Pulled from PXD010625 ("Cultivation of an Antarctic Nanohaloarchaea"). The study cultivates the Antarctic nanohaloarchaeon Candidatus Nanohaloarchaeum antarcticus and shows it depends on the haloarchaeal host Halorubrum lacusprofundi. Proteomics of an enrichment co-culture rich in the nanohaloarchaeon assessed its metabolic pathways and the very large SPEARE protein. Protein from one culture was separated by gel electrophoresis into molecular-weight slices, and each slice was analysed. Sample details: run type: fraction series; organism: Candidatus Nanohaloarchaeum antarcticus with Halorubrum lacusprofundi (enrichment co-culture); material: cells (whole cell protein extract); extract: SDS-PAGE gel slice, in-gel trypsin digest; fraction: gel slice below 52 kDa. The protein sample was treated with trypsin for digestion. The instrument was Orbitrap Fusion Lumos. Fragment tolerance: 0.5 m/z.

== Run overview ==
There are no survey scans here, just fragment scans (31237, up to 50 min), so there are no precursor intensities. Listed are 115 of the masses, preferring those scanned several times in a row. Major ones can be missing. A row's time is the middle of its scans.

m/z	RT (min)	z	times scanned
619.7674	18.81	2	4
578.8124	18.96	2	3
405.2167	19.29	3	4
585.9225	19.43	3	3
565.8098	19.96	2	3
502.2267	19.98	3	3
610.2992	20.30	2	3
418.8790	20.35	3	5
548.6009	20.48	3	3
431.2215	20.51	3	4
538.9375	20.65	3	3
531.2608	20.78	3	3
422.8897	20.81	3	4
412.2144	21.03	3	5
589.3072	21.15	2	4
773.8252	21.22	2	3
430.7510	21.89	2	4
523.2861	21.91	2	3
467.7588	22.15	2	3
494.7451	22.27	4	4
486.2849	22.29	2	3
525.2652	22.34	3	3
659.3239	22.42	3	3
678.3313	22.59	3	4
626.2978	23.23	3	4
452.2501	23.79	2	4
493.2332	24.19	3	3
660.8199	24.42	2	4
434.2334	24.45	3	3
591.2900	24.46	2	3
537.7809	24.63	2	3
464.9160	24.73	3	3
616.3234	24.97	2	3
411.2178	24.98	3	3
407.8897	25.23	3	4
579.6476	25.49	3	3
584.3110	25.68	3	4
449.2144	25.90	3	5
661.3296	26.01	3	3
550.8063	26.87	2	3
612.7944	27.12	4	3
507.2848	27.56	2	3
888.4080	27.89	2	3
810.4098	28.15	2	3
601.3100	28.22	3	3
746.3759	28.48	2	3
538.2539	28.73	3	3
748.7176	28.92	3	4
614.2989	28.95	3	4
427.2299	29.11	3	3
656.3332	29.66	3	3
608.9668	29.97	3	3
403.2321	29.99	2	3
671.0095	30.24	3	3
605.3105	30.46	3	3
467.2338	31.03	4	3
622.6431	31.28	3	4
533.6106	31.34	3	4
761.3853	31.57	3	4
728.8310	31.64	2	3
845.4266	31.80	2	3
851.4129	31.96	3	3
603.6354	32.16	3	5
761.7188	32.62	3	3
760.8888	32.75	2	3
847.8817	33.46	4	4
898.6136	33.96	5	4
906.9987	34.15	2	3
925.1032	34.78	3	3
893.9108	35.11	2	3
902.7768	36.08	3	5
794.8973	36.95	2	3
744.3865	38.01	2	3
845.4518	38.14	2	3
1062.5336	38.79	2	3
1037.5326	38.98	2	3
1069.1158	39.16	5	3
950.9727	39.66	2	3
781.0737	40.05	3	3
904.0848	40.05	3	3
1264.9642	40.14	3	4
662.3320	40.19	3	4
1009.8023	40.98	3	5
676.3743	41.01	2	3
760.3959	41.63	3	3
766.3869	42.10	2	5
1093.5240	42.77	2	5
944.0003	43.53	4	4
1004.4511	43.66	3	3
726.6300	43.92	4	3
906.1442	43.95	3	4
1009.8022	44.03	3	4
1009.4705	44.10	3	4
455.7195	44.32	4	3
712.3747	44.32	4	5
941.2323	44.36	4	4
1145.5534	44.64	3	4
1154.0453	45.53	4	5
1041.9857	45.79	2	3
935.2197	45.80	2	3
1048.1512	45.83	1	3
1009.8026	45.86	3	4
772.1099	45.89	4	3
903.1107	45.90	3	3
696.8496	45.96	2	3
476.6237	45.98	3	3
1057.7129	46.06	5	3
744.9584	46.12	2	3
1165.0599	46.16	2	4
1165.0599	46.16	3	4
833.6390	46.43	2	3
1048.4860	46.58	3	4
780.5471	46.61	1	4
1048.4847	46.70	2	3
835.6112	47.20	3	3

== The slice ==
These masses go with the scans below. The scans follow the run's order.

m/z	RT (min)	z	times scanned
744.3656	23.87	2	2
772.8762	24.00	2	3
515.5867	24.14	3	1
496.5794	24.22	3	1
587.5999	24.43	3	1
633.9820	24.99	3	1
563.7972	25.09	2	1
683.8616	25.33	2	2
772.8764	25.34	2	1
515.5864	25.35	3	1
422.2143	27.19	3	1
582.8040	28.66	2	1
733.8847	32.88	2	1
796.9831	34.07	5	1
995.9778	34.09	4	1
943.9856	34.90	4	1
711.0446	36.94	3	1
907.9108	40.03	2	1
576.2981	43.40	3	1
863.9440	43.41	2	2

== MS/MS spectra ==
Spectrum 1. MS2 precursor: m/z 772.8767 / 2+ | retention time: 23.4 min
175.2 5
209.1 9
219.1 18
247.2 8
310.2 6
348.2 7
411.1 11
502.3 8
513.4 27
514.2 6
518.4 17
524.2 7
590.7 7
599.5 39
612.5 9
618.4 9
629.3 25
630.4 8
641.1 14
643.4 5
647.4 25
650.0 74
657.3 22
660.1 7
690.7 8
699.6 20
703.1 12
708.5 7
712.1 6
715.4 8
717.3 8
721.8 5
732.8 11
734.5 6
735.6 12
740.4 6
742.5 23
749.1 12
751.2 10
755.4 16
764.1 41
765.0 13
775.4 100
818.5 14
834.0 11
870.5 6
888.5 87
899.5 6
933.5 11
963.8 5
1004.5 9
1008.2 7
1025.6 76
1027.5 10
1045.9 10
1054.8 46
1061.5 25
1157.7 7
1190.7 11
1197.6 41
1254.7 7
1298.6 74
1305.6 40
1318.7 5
Labelled peaks:
y1 +R: 175.2
y4 +NTQ: 518.4
y5 +E: 647.4
y6 +Q: 775.4
y7 +I: 888.5
y8 +H: 1025.6
y8²⁺: 513.4
y9 +D(cam): 1197.6
y9²⁺: 599.5
y10 +T: 1298.6
y10²⁺: 650.0
y11²⁺ +V: 699.6
b2 +FV: 247.2
b3 +T: 348.2
b5 +D(cam)H: 657.3
b8 +IQE: 1027.5
b4-H2O: 502.3
a2: 219.1
a6: 742.5
a5 or y5-H2O: 629.3
p-H2O²⁺: 764.1
Putative peptide: FVTD(cam)HIQENTQR (confidence 90%)

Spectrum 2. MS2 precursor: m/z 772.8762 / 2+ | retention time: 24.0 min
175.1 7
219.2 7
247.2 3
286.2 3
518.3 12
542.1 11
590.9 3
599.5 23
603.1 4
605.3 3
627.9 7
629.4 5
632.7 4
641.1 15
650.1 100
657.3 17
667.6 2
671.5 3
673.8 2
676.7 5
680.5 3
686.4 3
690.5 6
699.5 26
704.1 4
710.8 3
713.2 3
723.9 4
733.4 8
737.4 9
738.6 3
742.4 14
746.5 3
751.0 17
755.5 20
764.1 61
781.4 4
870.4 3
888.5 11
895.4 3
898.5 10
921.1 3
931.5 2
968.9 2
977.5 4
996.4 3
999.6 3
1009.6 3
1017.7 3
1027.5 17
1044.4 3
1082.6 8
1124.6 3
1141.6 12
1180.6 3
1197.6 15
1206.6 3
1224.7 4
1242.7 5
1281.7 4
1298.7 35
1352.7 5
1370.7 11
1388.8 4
Same precursor as scan 1. A modification may sit on another residue here, which would move the fragments between the two sites. Shared peaks include scan 1's y1, y4, y7, y9, y9²⁺, y10, y10²⁺ and y11²⁺.
Labelled peaks:
y1 +R: 175.1
y4 +NTQ: 518.3
y7 +IQE: 888.5
y8 +H(cam): 1082.6
y8²⁺: 542.1
y9 +D: 1197.6
y9²⁺: 599.5
y10 +T: 1298.7
y10²⁺: 650.1
y11²⁺ +V: 699.5
b2 +FV: 247.2
b5 +TDH(cam): 657.3
b7 +IQ: 898.5
b8 +E: 1027.5
b9 +N: 1141.6
b10 +T: 1242.7
b11 +Q: 1370.7
y2-NH3: 286.2
y9-NH3: 1180.6
y10-H2O²⁺: 641.1
b8-H2O: 1009.6
b9-NH3: 1124.6
b10-H2O: 1224.7
b11-H2O: 1352.7
a2: 219.2
a6: 742.4
a8: 999.6
p-H2O²⁺: 764.1
Putative peptide: FVTDH(cam)IQENTQR (confidence 90%)

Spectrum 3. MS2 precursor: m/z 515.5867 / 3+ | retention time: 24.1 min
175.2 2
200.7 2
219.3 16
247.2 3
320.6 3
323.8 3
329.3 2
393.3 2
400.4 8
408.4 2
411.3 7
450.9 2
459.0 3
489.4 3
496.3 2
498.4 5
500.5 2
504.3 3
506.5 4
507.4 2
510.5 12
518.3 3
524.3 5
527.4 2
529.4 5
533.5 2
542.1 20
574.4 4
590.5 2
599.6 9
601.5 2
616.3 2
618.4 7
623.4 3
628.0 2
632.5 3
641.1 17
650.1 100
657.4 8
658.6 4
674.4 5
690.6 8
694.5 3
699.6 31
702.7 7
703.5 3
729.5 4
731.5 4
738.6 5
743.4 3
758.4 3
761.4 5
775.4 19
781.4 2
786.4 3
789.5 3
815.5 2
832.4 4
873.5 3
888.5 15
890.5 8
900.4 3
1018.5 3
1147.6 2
The same neutral mass as scan 2, at another charge and at about the same time. Recurring here: scan 2's b5, y1, y4, y7, y8²⁺, y9²⁺, y10²⁺ and y11²⁺.
Labelled peaks:
y1 +R: 175.2
y4 +NTQ: 518.3
y6 +QE: 775.4
y7 +I: 888.5
y8²⁺ +H(cam): 542.1
y9²⁺ +D: 599.6
y10²⁺ +T: 650.1
y11²⁺ +V: 699.6
b2 +FV: 247.2
b5 +TDH(cam): 657.4
y10-H2O²⁺: 641.1
y11-H2O²⁺: 690.6
a2: 219.3
b5 13C: 658.6
Putative peptide: FVTDH(cam)IQENTQR (confidence 85%)

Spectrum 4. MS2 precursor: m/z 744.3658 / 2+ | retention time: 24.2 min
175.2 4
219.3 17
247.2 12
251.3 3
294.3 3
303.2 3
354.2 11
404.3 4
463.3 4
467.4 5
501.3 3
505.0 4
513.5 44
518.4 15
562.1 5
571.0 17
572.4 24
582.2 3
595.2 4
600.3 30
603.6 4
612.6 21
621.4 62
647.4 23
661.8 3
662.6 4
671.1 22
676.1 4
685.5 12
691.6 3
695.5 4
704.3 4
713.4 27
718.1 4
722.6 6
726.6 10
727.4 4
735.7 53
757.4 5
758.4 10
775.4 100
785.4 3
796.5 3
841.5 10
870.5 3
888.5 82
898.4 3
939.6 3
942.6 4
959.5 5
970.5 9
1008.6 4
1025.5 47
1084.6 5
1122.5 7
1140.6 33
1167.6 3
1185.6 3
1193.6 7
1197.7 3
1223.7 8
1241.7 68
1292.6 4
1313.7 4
Compared with scan 2, this peptide measures about 57.02 Da lighter. Shared peaks include scan 2's b2, y1, y4 and y7. Moved by the same mass: that scan's b5 to 600.3, b7 to 841.5, b8 to 970.5, b9 to 1084.6, b10 to 1185.6.
Labelled peaks:
y1 +R: 175.2
y2 +Q: 303.2
y3 +T: 404.3
y4 +N: 518.4
y5 +E: 647.4
y6 +Q: 775.4
y7 +I: 888.5
y8 +H: 1025.5
y8²⁺: 513.5
y9 +D: 1140.6
y9²⁺: 571.0
y10 +T: 1241.7
y10²⁺: 621.4
y11²⁺ +V: 671.1
b2 +FV: 247.2
b4 +TD: 463.3
b5 +H: 600.3
b6 +I: 713.4
b7 +Q: 841.5
b8 +E: 970.5
b9 +N: 1084.6
b10 +T: 1185.6
b11 +Q: 1313.7
y4-NH3: 501.3
y6-H2O: 757.4
y6-NH3: 758.4
y7-H2O: 870.5
y8-NH3: 1008.6
y9-H2O: 1122.5
y10-H2O: 1223.7
y10-H2O²⁺: 612.6
b5-H2O: 582.2
b6-H2O: 695.5
b10-H2O: 1167.6
a2: 219.3
a5: 572.4
a6: 685.5
a8: 942.6
p-H2O²⁺: 735.7
Putative peptide: FVTDHIQENTQR (confidence 99%)

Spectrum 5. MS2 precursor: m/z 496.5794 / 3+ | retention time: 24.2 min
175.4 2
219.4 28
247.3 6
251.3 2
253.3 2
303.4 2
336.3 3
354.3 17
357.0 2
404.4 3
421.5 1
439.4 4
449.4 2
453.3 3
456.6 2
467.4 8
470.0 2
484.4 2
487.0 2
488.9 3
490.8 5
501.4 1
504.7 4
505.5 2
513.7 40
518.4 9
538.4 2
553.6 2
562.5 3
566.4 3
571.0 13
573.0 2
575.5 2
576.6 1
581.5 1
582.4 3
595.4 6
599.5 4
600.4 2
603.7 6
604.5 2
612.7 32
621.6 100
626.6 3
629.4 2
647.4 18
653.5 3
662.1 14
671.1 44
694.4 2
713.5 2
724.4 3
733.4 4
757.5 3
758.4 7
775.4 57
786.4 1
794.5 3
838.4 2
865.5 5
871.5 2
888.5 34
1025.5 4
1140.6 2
Same neutral mass as scan 4, at another charge and at about the same time. The peaks in common include scan 4's y6, y7, y8, y8²⁺, y9, y9²⁺, y10²⁺ and y11²⁺.
Labelled peaks:
y3 +TQR: 404.4
y4 +N: 518.4
y5 +E: 647.4
y6 +Q: 775.4
y7 +I: 888.5
y8 +H: 1025.5
y8²⁺: 513.7
y9 +D: 1140.6
y9²⁺: 571.0
y10²⁺ +T: 621.6
y11²⁺ +V: 671.1
b2 +FV: 247.3
b6: 713.5
y6-H2O: 757.5
y6-NH3: 758.4
y7-NH3: 871.5
y11-H2O²⁺: 662.1
b5-H2O: 582.4
a2: 219.4
Putative peptide: FVTDHIQENTQR (confidence 99%)

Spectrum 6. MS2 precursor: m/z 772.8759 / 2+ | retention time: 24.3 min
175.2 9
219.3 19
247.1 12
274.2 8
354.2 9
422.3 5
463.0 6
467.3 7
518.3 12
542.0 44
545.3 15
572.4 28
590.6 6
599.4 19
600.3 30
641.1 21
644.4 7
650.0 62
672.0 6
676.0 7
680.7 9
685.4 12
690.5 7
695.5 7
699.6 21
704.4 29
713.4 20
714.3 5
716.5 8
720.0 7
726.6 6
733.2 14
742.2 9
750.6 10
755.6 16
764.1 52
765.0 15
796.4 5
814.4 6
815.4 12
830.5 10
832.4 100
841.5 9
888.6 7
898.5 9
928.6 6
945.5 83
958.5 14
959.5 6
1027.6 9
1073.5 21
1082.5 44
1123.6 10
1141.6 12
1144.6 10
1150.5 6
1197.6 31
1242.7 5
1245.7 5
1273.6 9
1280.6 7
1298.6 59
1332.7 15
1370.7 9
The same precursor as scan 2 and at about the same time. A modification may sit on another residue here, which would move the fragments between the two sites. Recurring here: that scan's y4, y8, y8²⁺, y9, y9²⁺, y10, y10²⁺ and y11²⁺.
Labelled peaks:
y1 +R: 175.2
y4 +NTQ: 518.3
y5 +E(cam): 704.4
y6 +Q: 832.4
y7 +I: 945.5
y8 +H: 1082.5
y8²⁺: 542.0
y9 +D: 1197.6
y9²⁺: 599.4
y10 +T: 1298.6
y10²⁺: 650.0
y11²⁺ +V: 699.6
b2 +FV: 247.1
b5 +TDH: 600.3
b6 +I: 713.4
b7 +Q: 841.5
b8 +E(cam): 1027.6
b9 +N: 1141.6
b10 +T: 1242.7
b11 +Q: 1370.7
y6-H2O: 814.4
y6-NH3: 815.4
y7-NH3: 928.6
y10-H2O: 1280.6
y11-H2O²⁺: 690.5
b6-H2O: 695.5
b9-H2O: 1123.6
a2: 219.3
a6: 685.4
p-H2O²⁺: 764.1
b6 13C: 714.3
Putative peptide: FVTDHIQE(cam)NTQR (confidence 90%)

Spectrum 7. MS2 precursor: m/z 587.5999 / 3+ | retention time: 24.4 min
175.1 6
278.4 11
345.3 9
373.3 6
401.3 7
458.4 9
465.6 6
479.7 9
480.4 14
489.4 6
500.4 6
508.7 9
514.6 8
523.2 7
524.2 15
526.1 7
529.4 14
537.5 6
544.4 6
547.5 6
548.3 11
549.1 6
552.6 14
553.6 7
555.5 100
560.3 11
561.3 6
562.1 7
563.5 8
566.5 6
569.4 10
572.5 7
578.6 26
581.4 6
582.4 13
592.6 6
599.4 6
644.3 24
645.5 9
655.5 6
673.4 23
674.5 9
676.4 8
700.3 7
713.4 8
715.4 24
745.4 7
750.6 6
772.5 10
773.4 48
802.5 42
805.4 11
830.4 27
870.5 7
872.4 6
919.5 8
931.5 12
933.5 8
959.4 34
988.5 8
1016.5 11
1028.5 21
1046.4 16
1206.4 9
Labelled peaks:
y1 +R: 175.1
y3 +AV: 345.3
y4 +I: 458.4
y5 +P: 555.5
y5²⁺: 278.4
y6 +C(cam): 715.4
y7 +S: 802.5
y8 +E: 931.5
y9 +G: 988.5
b5: 529.4
b6 +D: 644.3
b7 +E: 773.4
b8 +G: 830.4
b9 +E: 959.4
b9²⁺: 480.4
b10 +S: 1046.4
b11 +C(cam): 1206.4
y5-H2O: 537.5
b10-H2O: 1028.5
a7: 745.4
Putative peptide: GREADDEGESC(cam)PIAVR (confidence 99%)

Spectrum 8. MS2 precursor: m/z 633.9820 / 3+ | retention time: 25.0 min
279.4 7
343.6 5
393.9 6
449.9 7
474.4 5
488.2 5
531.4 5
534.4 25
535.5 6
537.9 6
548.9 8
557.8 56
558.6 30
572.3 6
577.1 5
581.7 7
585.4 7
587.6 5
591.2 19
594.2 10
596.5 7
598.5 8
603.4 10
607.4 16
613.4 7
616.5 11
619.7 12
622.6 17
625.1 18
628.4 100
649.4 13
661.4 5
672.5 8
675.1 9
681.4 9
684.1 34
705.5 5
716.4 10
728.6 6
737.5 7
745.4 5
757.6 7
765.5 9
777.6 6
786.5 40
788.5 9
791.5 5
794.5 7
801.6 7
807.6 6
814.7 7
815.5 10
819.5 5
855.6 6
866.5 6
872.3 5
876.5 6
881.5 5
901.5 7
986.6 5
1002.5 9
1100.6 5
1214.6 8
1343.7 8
Labelled peaks:
y4: 534.4
y5 +D: 649.4
y6 +H: 786.5
y6²⁺: 393.9
y7 +D: 901.5
y8 +T: 1002.5
y10 +LV: 1214.6
y11 +E: 1343.7
y11²⁺: 672.5
y14³⁺ +RRD: 591.2
b4²⁺: 279.4
b7²⁺ +ELV: 449.9
b9²⁺ +TD: 557.8
b11²⁺ +HD: 684.1
b12²⁺ +Y: 765.5
b7-NH3: 881.5
b9-H2O²⁺: 548.9
b11-H2O²⁺: 675.1
p-H2O³⁺: 628.4
y4 13C: 535.5
Putative peptide: ERRDELVTDHDYVPR (confidence 99%)

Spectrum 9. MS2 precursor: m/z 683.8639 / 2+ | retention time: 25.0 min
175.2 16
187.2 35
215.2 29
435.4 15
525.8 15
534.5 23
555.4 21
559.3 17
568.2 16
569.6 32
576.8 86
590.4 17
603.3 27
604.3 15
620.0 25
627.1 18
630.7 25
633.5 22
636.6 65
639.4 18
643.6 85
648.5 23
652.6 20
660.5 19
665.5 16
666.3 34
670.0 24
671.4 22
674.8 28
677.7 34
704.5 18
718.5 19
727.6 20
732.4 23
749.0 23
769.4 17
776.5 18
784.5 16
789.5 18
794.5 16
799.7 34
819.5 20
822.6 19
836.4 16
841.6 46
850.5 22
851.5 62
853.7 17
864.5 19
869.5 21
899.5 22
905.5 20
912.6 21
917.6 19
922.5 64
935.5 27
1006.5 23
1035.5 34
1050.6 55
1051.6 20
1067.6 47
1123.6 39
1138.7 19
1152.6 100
Labelled peaks:
y6: 666.3
y7 +K: 794.5
y8 +G: 851.5
y9 +A: 922.5
y10 +E: 1051.6
y11 +T: 1152.6
y11²⁺: 576.8
y12²⁺ +L: 633.5
b2 +TL: 215.2
b8: 864.5
b9 +A: 935.5
b10 +D: 1050.6
y7-H2O: 776.5
y9-NH3: 905.5
b6-H2O: 555.4
b9-H2O: 917.6
a2: 187.2
p-H2O²⁺: 674.8
Putative peptide: TLTEAGKYADVAK (confidence 99%)

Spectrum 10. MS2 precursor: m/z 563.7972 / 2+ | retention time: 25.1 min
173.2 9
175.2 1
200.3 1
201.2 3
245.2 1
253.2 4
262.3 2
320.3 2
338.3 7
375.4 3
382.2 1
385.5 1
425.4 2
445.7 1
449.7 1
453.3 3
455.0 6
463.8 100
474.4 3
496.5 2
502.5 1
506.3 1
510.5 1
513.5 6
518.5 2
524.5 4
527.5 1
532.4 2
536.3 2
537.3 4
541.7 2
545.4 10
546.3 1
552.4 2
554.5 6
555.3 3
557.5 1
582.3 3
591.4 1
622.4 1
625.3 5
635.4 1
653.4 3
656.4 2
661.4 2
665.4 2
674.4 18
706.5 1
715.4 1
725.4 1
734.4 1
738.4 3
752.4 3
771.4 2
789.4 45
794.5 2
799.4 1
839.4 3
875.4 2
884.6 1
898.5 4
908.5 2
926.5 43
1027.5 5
Labelled peaks:
y3 +ISR: 375.4
y4 +V: 474.4
y5 +A: 545.4
y6 +E: 674.4
y7 +D: 789.4
y8 +H: 926.5
y8²⁺: 463.8
y9²⁺ +V: 513.5
b2 +TV: 201.2
b3 +H: 338.3
b4 +D: 453.3
b5 +E: 582.3
b6 +A: 653.4
b7 +V: 752.4
y7-H2O: 771.4
y8-H2O: 908.5
a2: 173.2
a6: 625.3
y5 13C: 546.3
Putative peptide: TVHDEAVISR (confidence 99%)

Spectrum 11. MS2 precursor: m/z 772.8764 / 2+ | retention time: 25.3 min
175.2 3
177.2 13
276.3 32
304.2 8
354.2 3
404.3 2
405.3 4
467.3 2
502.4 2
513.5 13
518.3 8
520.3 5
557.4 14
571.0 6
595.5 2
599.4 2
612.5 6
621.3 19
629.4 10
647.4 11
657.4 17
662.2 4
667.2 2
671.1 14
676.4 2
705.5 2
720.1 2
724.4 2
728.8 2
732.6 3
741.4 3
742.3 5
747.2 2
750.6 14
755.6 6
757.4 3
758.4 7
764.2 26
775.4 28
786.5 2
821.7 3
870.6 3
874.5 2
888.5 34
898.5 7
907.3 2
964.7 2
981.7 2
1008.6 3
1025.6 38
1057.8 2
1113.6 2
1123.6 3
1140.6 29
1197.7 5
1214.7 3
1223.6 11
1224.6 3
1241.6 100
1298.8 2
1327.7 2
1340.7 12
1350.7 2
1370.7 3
The same neutral mass as scan 3, in a different charge state. A modification may sit on another residue here, which would move the fragments between the two sites. The peaks in common include that scan's b5, y1, y4, y6 and y7.
Labelled peaks:
y1 +R: 175.2
y3 +TQ: 404.3
y4 +N: 518.3
y5 +E: 647.4
y6 +Q: 775.4
y7 +I: 888.5
y8 +H: 1025.6
y8²⁺: 513.5
y9 +D: 1140.6
y9²⁺: 571.0
y10 +T: 1241.6
y10²⁺: 621.3
y11 +V: 1340.7
y11²⁺: 671.1
b2 +(cam)-FV: 304.2
b3 +T: 405.3
b4 +D: 520.3
b5 +H: 657.4
b7 +IQ: 898.5
b11: 1370.7
y6-H2O: 757.4
y6-NH3: 758.4
y8-NH3: 1008.6
y10-H2O: 1223.6
b4-H2O: 502.4
a1: 177.2
a2: 276.3
a9: 1113.6
a10: 1214.7
a5 or y5-H2O: 629.4
p-H2O²⁺: 764.2
Putative peptide: (cam)-FVTDHIQENTQR (confidence 85%)

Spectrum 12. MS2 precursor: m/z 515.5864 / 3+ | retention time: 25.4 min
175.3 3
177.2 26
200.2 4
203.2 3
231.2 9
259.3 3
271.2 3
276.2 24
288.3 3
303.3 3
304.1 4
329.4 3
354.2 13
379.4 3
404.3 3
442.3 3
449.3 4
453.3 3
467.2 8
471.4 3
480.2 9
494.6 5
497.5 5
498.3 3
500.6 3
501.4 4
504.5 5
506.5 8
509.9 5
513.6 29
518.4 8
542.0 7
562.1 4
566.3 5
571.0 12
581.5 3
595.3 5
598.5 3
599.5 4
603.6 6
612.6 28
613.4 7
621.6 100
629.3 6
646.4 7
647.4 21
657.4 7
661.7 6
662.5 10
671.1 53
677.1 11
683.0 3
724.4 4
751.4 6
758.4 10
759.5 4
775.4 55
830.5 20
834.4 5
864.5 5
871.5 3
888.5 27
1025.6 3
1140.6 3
The same neutral mass as scan 2, at another charge. A modification may sit on another residue here, which would move the fragments between the two sites. Recurring here: that scan's b5, y1, y4 and y7.
Labelled peaks:
y1 +R: 175.3
y2 +Q: 303.3
y3 +T: 404.3
y4 +N: 518.4
y5 +E: 647.4
y6 +Q: 775.4
y7 +I: 888.5
y8 +H: 1025.6
y8²⁺: 513.6
y9 +D: 1140.6
y9²⁺: 571.0
y10²⁺ +T: 621.6
y11²⁺ +V: 671.1
b2 +(cam)-FV: 304.1
b5 +TDH: 657.4
b5²⁺: 329.4
y6-NH3: 758.4
y7-NH3: 871.5
b11-H2O²⁺: 677.1
a1: 177.2
a2: 276.2
y6-NH3 13C: 759.5
Putative peptide: (cam)-FVTDHIQENTQR (confidence 85%)

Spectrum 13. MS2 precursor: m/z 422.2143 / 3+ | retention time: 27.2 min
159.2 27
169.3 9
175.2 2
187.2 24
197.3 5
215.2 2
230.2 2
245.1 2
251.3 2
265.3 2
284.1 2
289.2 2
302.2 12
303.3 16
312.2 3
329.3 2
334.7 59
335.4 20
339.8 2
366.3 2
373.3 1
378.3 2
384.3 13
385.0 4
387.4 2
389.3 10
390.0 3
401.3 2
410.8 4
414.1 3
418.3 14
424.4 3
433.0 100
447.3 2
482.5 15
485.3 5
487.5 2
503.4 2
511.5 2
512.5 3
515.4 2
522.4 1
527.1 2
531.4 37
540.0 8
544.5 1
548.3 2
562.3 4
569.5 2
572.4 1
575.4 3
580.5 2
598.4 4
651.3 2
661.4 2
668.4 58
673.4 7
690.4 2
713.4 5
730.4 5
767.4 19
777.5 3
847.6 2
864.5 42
Labelled peaks:
y1 +R: 175.2
y3 +GA: 303.3
y4 +D: 418.3
y5 +L: 531.4
y6 +H: 668.4
y6²⁺: 334.7
y7 +V: 767.4
y7²⁺: 384.3
y8 +P: 864.5
y8²⁺: 433.0
y9²⁺ +V: 482.5
y10²⁺ +D: 540.0
y11²⁺ +A: 575.4
b2 +DA: 187.2
b3 +D: 302.2
b2-H2O: 169.3
a2: 159.2
Putative peptide: DADVPVHLDGAR (confidence 99%)

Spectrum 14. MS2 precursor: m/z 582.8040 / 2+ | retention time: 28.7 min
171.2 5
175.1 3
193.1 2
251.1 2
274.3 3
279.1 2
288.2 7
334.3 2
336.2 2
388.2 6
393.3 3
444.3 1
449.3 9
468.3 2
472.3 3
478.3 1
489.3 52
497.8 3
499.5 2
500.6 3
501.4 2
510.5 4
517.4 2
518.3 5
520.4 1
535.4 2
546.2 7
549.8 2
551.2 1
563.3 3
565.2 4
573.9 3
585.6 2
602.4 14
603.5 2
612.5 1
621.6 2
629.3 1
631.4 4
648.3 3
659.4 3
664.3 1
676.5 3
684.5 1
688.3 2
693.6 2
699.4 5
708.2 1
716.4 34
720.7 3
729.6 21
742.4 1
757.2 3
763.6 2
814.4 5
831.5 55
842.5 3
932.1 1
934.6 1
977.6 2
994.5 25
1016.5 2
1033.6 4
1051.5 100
Labelled peaks:
y1 +R: 175.1
y2 +V: 274.3
y3 +N: 388.2
y4 +T: 489.3
y5 +I: 602.4
y6 +N: 716.4
y7 +D: 831.5
y8 +Y: 994.5
y8²⁺: 497.8
y9 +G: 1051.5
b2 +IG: 171.2
b4 +YD: 449.3
b5 +N: 563.3
y4-NH3: 472.3
y6-NH3: 699.4
y7-NH3: 814.4
y8-NH3: 977.6
y9-H2O: 1033.6
b5-NH3: 546.2
b6-NH3: 659.4
p-H2O²⁺: 573.9
y5 13C: 603.5
Putative peptide: IGYDNITNVR (confidence 99%)

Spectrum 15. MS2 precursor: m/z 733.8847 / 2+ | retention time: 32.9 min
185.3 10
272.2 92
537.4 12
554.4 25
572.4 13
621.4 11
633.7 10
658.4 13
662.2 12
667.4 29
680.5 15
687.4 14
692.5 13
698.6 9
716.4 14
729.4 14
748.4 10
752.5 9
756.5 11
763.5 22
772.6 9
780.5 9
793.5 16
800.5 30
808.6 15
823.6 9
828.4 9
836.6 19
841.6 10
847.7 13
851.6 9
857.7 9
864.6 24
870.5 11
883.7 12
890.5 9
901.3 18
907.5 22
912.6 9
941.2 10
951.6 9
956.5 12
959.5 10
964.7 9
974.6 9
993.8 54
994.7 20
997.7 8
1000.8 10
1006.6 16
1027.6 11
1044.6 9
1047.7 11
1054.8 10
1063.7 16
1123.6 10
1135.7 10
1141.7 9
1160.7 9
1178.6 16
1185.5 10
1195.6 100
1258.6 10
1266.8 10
Labelled peaks:
y2 +PR: 272.2
y5 +GKD: 572.4
y6 +D: 687.4
y7 +L: 800.5
y9 +NI: 1027.6
y10 +N: 1141.7
b5: 554.4
b6 +I: 667.4
b7 +L: 780.5
b11: 1195.6
y10-H2O: 1123.6
b7-NH3: 763.5
b10-NH3: 1063.7
b11-NH3: 1178.6
Putative peptide: (pyro)-QTINNILDGKDPR (confidence 80%)

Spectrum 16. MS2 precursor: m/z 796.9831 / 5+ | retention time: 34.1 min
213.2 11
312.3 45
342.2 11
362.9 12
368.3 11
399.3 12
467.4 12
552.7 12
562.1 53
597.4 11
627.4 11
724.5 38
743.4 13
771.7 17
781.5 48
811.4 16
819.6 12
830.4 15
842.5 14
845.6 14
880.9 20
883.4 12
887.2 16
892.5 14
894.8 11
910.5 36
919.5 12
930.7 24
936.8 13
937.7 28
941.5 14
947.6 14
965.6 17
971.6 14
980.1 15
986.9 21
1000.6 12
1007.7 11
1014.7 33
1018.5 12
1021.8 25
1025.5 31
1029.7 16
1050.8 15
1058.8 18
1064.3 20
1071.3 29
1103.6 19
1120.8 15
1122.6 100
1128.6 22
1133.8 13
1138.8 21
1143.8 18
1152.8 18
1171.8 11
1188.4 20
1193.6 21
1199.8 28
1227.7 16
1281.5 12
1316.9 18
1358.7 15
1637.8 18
Labelled peaks:
y2 +HR: 312.3
y5 +TVD: 627.4
y6 +P: 724.5
y6²⁺: 362.9
y7 +G: 781.5
y8 +E: 910.5
y9 +D: 1025.5
y10 +P: 1122.6
y10²⁺: 562.1
y11 +A: 1193.6
y11²⁺: 597.4
y15: 1637.8
y15²⁺: 819.6
b13: 1227.7
b34³⁺: 1152.8
y8-H2O: 892.5
y19-H2O²⁺: 1029.7
b5-H2O: 368.3
b6-H2O: 467.4
Putative peptide: AGVGTVVFASSNHVVGMYETEHAPALYAPDEGPTVDHR (confidence 90%)

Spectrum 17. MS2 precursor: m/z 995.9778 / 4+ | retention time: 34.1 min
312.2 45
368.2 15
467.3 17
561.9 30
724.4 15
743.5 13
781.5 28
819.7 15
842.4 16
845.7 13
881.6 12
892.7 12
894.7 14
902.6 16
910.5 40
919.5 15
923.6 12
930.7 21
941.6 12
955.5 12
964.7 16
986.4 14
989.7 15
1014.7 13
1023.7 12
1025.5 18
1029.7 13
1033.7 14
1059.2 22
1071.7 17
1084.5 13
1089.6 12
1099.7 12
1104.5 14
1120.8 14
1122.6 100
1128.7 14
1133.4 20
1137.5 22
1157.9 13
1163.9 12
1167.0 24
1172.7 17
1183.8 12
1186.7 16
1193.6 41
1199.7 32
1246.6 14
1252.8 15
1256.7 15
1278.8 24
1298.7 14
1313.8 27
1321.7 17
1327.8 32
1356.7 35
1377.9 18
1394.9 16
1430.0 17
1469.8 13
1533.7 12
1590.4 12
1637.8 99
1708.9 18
Same neutral mass as scan 16, at another charge and at about the same time. Shared peaks include scan 16's y7, y8, y9, y10, y10²⁺, y11, y15 and y15²⁺.
Labelled peaks:
y2 +HR: 312.2
y6: 724.4
y7 +G: 781.5
y8 +E: 910.5
y9 +D: 1025.5
y10 +P: 1122.6
y10²⁺: 561.9
y11 +A: 1193.6
y12 +Y: 1356.7
y13 +L: 1469.8
y15 +PA: 1637.8
y15²⁺: 819.7
y16 +A: 1708.9
y17²⁺ +H: 923.6
y23²⁺: 1278.8
y24²⁺ +V: 1327.8
y25²⁺ +V: 1377.9
y26³⁺ +H: 964.7
y29²⁺ +SSN: 1590.4
y30³⁺ +A: 1084.5
y31³⁺ +F: 1133.4
b22²⁺: 1137.5
b23²⁺ +A: 1172.7
b25²⁺ +PA: 1256.7
b27²⁺ +LY: 1394.9
b29³⁺ +AP: 986.4
y10-H2O: 1104.5
y19-H2O²⁺: 1029.7
b5-H2O: 368.2
b6-H2O: 467.3
y33³⁺ or a13: 1199.7
Putative peptide: AGVGTVVFASSNHVVGMYETEHAPALYAPDEGPTVDHR (confidence 99%)

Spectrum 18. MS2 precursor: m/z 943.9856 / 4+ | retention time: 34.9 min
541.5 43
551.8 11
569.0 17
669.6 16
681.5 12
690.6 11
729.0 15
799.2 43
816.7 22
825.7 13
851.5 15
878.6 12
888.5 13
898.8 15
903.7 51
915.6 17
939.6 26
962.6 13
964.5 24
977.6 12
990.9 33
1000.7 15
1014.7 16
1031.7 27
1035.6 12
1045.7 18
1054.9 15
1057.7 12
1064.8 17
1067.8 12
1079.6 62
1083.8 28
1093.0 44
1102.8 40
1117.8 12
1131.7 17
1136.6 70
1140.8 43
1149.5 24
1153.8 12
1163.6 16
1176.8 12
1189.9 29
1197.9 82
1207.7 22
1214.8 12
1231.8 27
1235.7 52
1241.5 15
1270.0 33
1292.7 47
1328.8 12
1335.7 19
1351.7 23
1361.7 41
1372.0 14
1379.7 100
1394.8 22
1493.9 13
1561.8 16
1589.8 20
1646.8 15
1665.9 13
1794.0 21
Labelled peaks:
y5: 541.5
y6 +K: 669.6
y7 +F: 816.7
y8 +S: 903.7
y9 +Q: 1031.7
y10 +A: 1102.8
y11 +E: 1231.8
y12 +Y: 1394.8
y13 +V: 1493.9
y18²⁺: 990.9
y20²⁺ +GF: 1093.0
y20³⁺: 729.0
y21²⁺ +L: 1149.5
y22²⁺ +P: 1197.9
y22³⁺: 799.2
y23²⁺ +S: 1241.5
y24²⁺ +G: 1270.0
b7: 851.5
b8 +I: 964.5
b9 +D: 1079.6
b10 +G: 1136.6
b10²⁺: 569.0
b11 +V: 1235.7
b12 +G: 1292.7
b13 +S: 1379.7
b13²⁺: 690.6
b15 +PL: 1589.8
b16 +G: 1646.8
b17 +F: 1794.0
b20²⁺ +GKE: 1054.9
b22²⁺ +GD: 1140.8
b26²⁺: 1372.0
b29³⁺ +QSF: 1035.6
y9-NH3: 1014.7
y11-NH3: 1214.8
b13-H2O: 1361.7
b17-H2O²⁺: 888.5
b22-H2O²⁺: 1131.7
a11: 1207.7
a13: 1351.7
a15: 1561.8
b20-H2O²⁺ or y30-H2O³⁺: 1045.7
p-H2O⁴⁺: 939.6
Putative peptide: TFSERETIDGVGSPLGFGKEGDVYEAQSFKPLALK (confidence 99%)

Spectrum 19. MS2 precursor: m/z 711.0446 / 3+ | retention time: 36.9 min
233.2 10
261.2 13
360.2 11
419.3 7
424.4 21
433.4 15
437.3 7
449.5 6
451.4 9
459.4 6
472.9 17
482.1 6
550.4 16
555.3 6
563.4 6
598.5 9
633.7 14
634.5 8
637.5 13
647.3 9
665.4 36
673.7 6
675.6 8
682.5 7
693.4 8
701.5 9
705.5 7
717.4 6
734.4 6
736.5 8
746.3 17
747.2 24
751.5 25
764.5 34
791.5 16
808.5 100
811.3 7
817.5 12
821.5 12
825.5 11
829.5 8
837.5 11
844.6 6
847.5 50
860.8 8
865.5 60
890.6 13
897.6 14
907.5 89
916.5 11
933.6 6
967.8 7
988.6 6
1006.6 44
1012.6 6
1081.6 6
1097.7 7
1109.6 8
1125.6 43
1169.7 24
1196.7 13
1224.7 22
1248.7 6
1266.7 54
Labelled peaks:
y3 +YLR: 451.4
y5 +SV: 637.5
y6 +N: 751.5
y7 +G: 808.5
y8 +V: 907.5
y9 +V: 1006.6
y10 +Y: 1169.7
y11 +P: 1266.7
y11²⁺: 633.7
b4: 437.3
b6 +LD: 665.4
b7 +V: 764.5
b8 +T: 865.5
b8²⁺: 433.4
b10 +PY: 1125.6
b10²⁺: 563.4
b11 +V: 1224.7
y8-NH3: 890.6
y11-H2O: 1248.7
y12-H2O²⁺: 675.6
b4-H2O: 419.3
b6-H2O: 647.3
b7-H2O: 746.3
b8-H2O: 847.5
b9-H2O²⁺: 472.9
a7: 736.5
a8: 837.5
y4 or b5: 550.4
Putative peptide: HGELLDVTPYVVGNSVYLR (confidence 99%)

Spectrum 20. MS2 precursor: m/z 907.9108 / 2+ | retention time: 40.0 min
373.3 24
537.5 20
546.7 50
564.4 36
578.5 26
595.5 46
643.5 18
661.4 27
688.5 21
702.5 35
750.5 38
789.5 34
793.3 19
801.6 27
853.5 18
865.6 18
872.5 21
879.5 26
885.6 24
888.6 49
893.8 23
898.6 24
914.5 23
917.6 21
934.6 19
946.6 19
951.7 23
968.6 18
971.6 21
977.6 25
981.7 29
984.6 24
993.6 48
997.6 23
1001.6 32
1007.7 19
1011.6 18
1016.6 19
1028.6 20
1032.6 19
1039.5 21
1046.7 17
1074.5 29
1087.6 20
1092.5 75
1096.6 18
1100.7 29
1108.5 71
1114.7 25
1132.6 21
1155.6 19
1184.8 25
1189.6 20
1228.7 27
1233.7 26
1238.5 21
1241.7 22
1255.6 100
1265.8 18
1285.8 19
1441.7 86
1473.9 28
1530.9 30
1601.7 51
Labelled peaks:
y5: 564.4
y6 +W: 750.5
y7 +E: 879.5
y8 +N: 993.6
y9 +D: 1108.5
y10 +F: 1255.6
y11 +W: 1441.7
y12 +C(cam): 1601.7
y12²⁺: 801.6
b3 +VLC(cam): 373.3
b5-H2O: 688.5
b7-H2O: 917.6
b9-NH3: 1233.7
p-H2O²⁺: 898.6
Putative peptide: VLC(cam)WFDNEWGFANR at M+1 (confidence 99%)

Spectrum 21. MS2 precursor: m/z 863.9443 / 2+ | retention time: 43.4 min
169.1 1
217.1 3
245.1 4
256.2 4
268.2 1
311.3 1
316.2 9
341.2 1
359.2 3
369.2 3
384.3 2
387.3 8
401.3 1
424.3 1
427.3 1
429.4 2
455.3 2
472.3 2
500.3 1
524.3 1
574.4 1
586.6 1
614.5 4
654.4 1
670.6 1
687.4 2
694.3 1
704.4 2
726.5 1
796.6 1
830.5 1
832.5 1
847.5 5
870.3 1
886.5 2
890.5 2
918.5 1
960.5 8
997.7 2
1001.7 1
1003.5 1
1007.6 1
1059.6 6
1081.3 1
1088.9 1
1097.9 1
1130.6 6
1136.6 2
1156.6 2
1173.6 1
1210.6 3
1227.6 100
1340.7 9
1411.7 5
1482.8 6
Labelled peaks:
y3 +WYR: 524.3
y5 +C(cam)Y: 847.5
y6 +I: 960.5
y7 +V: 1059.6
y8 +A: 1130.6
y9 +P: 1227.6
y9²⁺: 614.5
y10 +L: 1340.7
y11 +A: 1411.7
y12 +A: 1482.8
b2 +ML: 245.1
b3 +A: 316.2
b4 +A: 387.3
y9-NH3: 1210.6
b4-H2O: 369.2
a2: 217.1
a4: 359.2
a5: 472.3
Putative peptide: MLAALPAVIC(cam)YWYR (confidence 99%)

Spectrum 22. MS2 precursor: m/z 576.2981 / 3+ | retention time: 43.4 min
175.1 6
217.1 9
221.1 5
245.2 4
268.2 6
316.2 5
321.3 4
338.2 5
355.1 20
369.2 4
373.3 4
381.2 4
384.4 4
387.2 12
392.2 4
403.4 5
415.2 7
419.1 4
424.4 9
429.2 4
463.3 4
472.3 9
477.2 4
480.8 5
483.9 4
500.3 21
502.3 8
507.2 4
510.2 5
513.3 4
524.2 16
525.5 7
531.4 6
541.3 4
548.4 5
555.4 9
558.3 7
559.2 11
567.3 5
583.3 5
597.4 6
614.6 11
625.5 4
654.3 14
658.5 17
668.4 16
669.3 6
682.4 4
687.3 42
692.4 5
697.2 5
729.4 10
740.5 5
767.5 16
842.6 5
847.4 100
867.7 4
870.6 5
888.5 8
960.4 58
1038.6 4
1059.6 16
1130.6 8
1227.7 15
Same neutral mass as scan 21, in a different charge state and at about the same time. Shared peaks include scan 21's b4, y3, y5, y6, y7, y8, y9 and y9²⁺.
Labelled peaks:
y1 +R: 175.1
y2 +Y: 338.2
y3 +W: 524.2
y4 +Y: 687.3
y5 +C(cam): 847.4
y5²⁺: 424.4
y6 +I: 960.4
y6²⁺: 480.8
y7 +V: 1059.6
y8 +A: 1130.6
y9 +P: 1227.7
y9²⁺: 614.6
b2 +ML: 245.2
b3 +A: 316.2
b4 +A: 387.2
b5 +L: 500.3
b6 +P: 597.4
b7 +A: 668.4
b8 +V: 767.5
b8²⁺: 384.4
b4-H2O: 369.2
a2: 217.1
a5: 472.3
Putative peptide: MLAALPAVIC(cam)YWYR (confidence 99%)

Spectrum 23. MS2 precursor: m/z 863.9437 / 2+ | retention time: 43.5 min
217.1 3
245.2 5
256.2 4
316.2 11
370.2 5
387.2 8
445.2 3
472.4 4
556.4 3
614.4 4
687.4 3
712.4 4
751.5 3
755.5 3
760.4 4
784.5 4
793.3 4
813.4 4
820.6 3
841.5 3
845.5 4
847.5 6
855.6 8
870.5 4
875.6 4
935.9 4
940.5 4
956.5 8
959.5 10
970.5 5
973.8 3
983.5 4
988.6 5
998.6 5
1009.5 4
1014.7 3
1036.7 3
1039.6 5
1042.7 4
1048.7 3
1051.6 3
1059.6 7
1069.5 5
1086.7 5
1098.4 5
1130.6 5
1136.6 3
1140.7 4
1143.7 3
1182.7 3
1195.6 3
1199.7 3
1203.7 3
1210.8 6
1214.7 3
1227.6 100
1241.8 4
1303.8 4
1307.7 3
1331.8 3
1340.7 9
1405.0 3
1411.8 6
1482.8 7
The same neutral mass as scan 22, at another charge and at about the same time. Recurring here: scan 22's b3, b4, y4, y5, y7, y8, y9 and y9²⁺.
Labelled peaks:
y4: 687.4
y5 +C(cam): 847.5
y7 +VI: 1059.6
y8 +A: 1130.6
y9 +P: 1227.6
y9²⁺: 614.4
y10 +L: 1340.7
y11 +A: 1411.8
y12 +A: 1482.8
b2 +ML: 245.2
b3 +A: 316.2
b4 +A: 387.2
b11: 1203.7
a2: 217.1
a5: 472.4
Putative peptide: MLAALPAVIC(cam)YWYR (confidence 99%)

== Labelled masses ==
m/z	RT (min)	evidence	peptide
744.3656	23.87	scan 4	FVTDHIQENTQR
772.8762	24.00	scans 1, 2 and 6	FVTDHIQE(cam)NTQR
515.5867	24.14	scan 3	FVTDH(cam)IQENTQR
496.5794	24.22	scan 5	FVTDHIQENTQR
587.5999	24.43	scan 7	GREADDEGESC(cam)PIAVR
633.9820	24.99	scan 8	ERRDELVTDHDYVPR
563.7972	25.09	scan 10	TVHDEAVISR
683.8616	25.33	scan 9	TLTEAGKYADVAK
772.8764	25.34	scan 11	(cam)-FVTDHIQENTQR
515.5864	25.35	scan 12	(cam)-FVTDHIQENTQR
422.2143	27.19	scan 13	DADVPVHLDGAR
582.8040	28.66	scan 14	IGYDNITNVR
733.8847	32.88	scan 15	(pyro)-QTINNILDGKDPR (uncertain)
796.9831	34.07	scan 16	AGVGTVVFASSNHVVGMYETEHAPALYAPDEGPTVDHR
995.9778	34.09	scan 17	AGVGTVVFASSNHVVGMYETEHAPALYAPDEGPTVDHR
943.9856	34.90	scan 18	TFSERETIDGVGSPLGFGKEGDVYEAQSFKPLALK
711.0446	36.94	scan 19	HGELLDVTPYVVGNSVYLR
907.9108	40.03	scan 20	VLC(cam)WFDNEWGFANR at M+1
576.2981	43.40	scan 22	MLAALPAVIC(cam)YWYR
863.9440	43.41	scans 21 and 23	MLAALPAVIC(cam)YWYR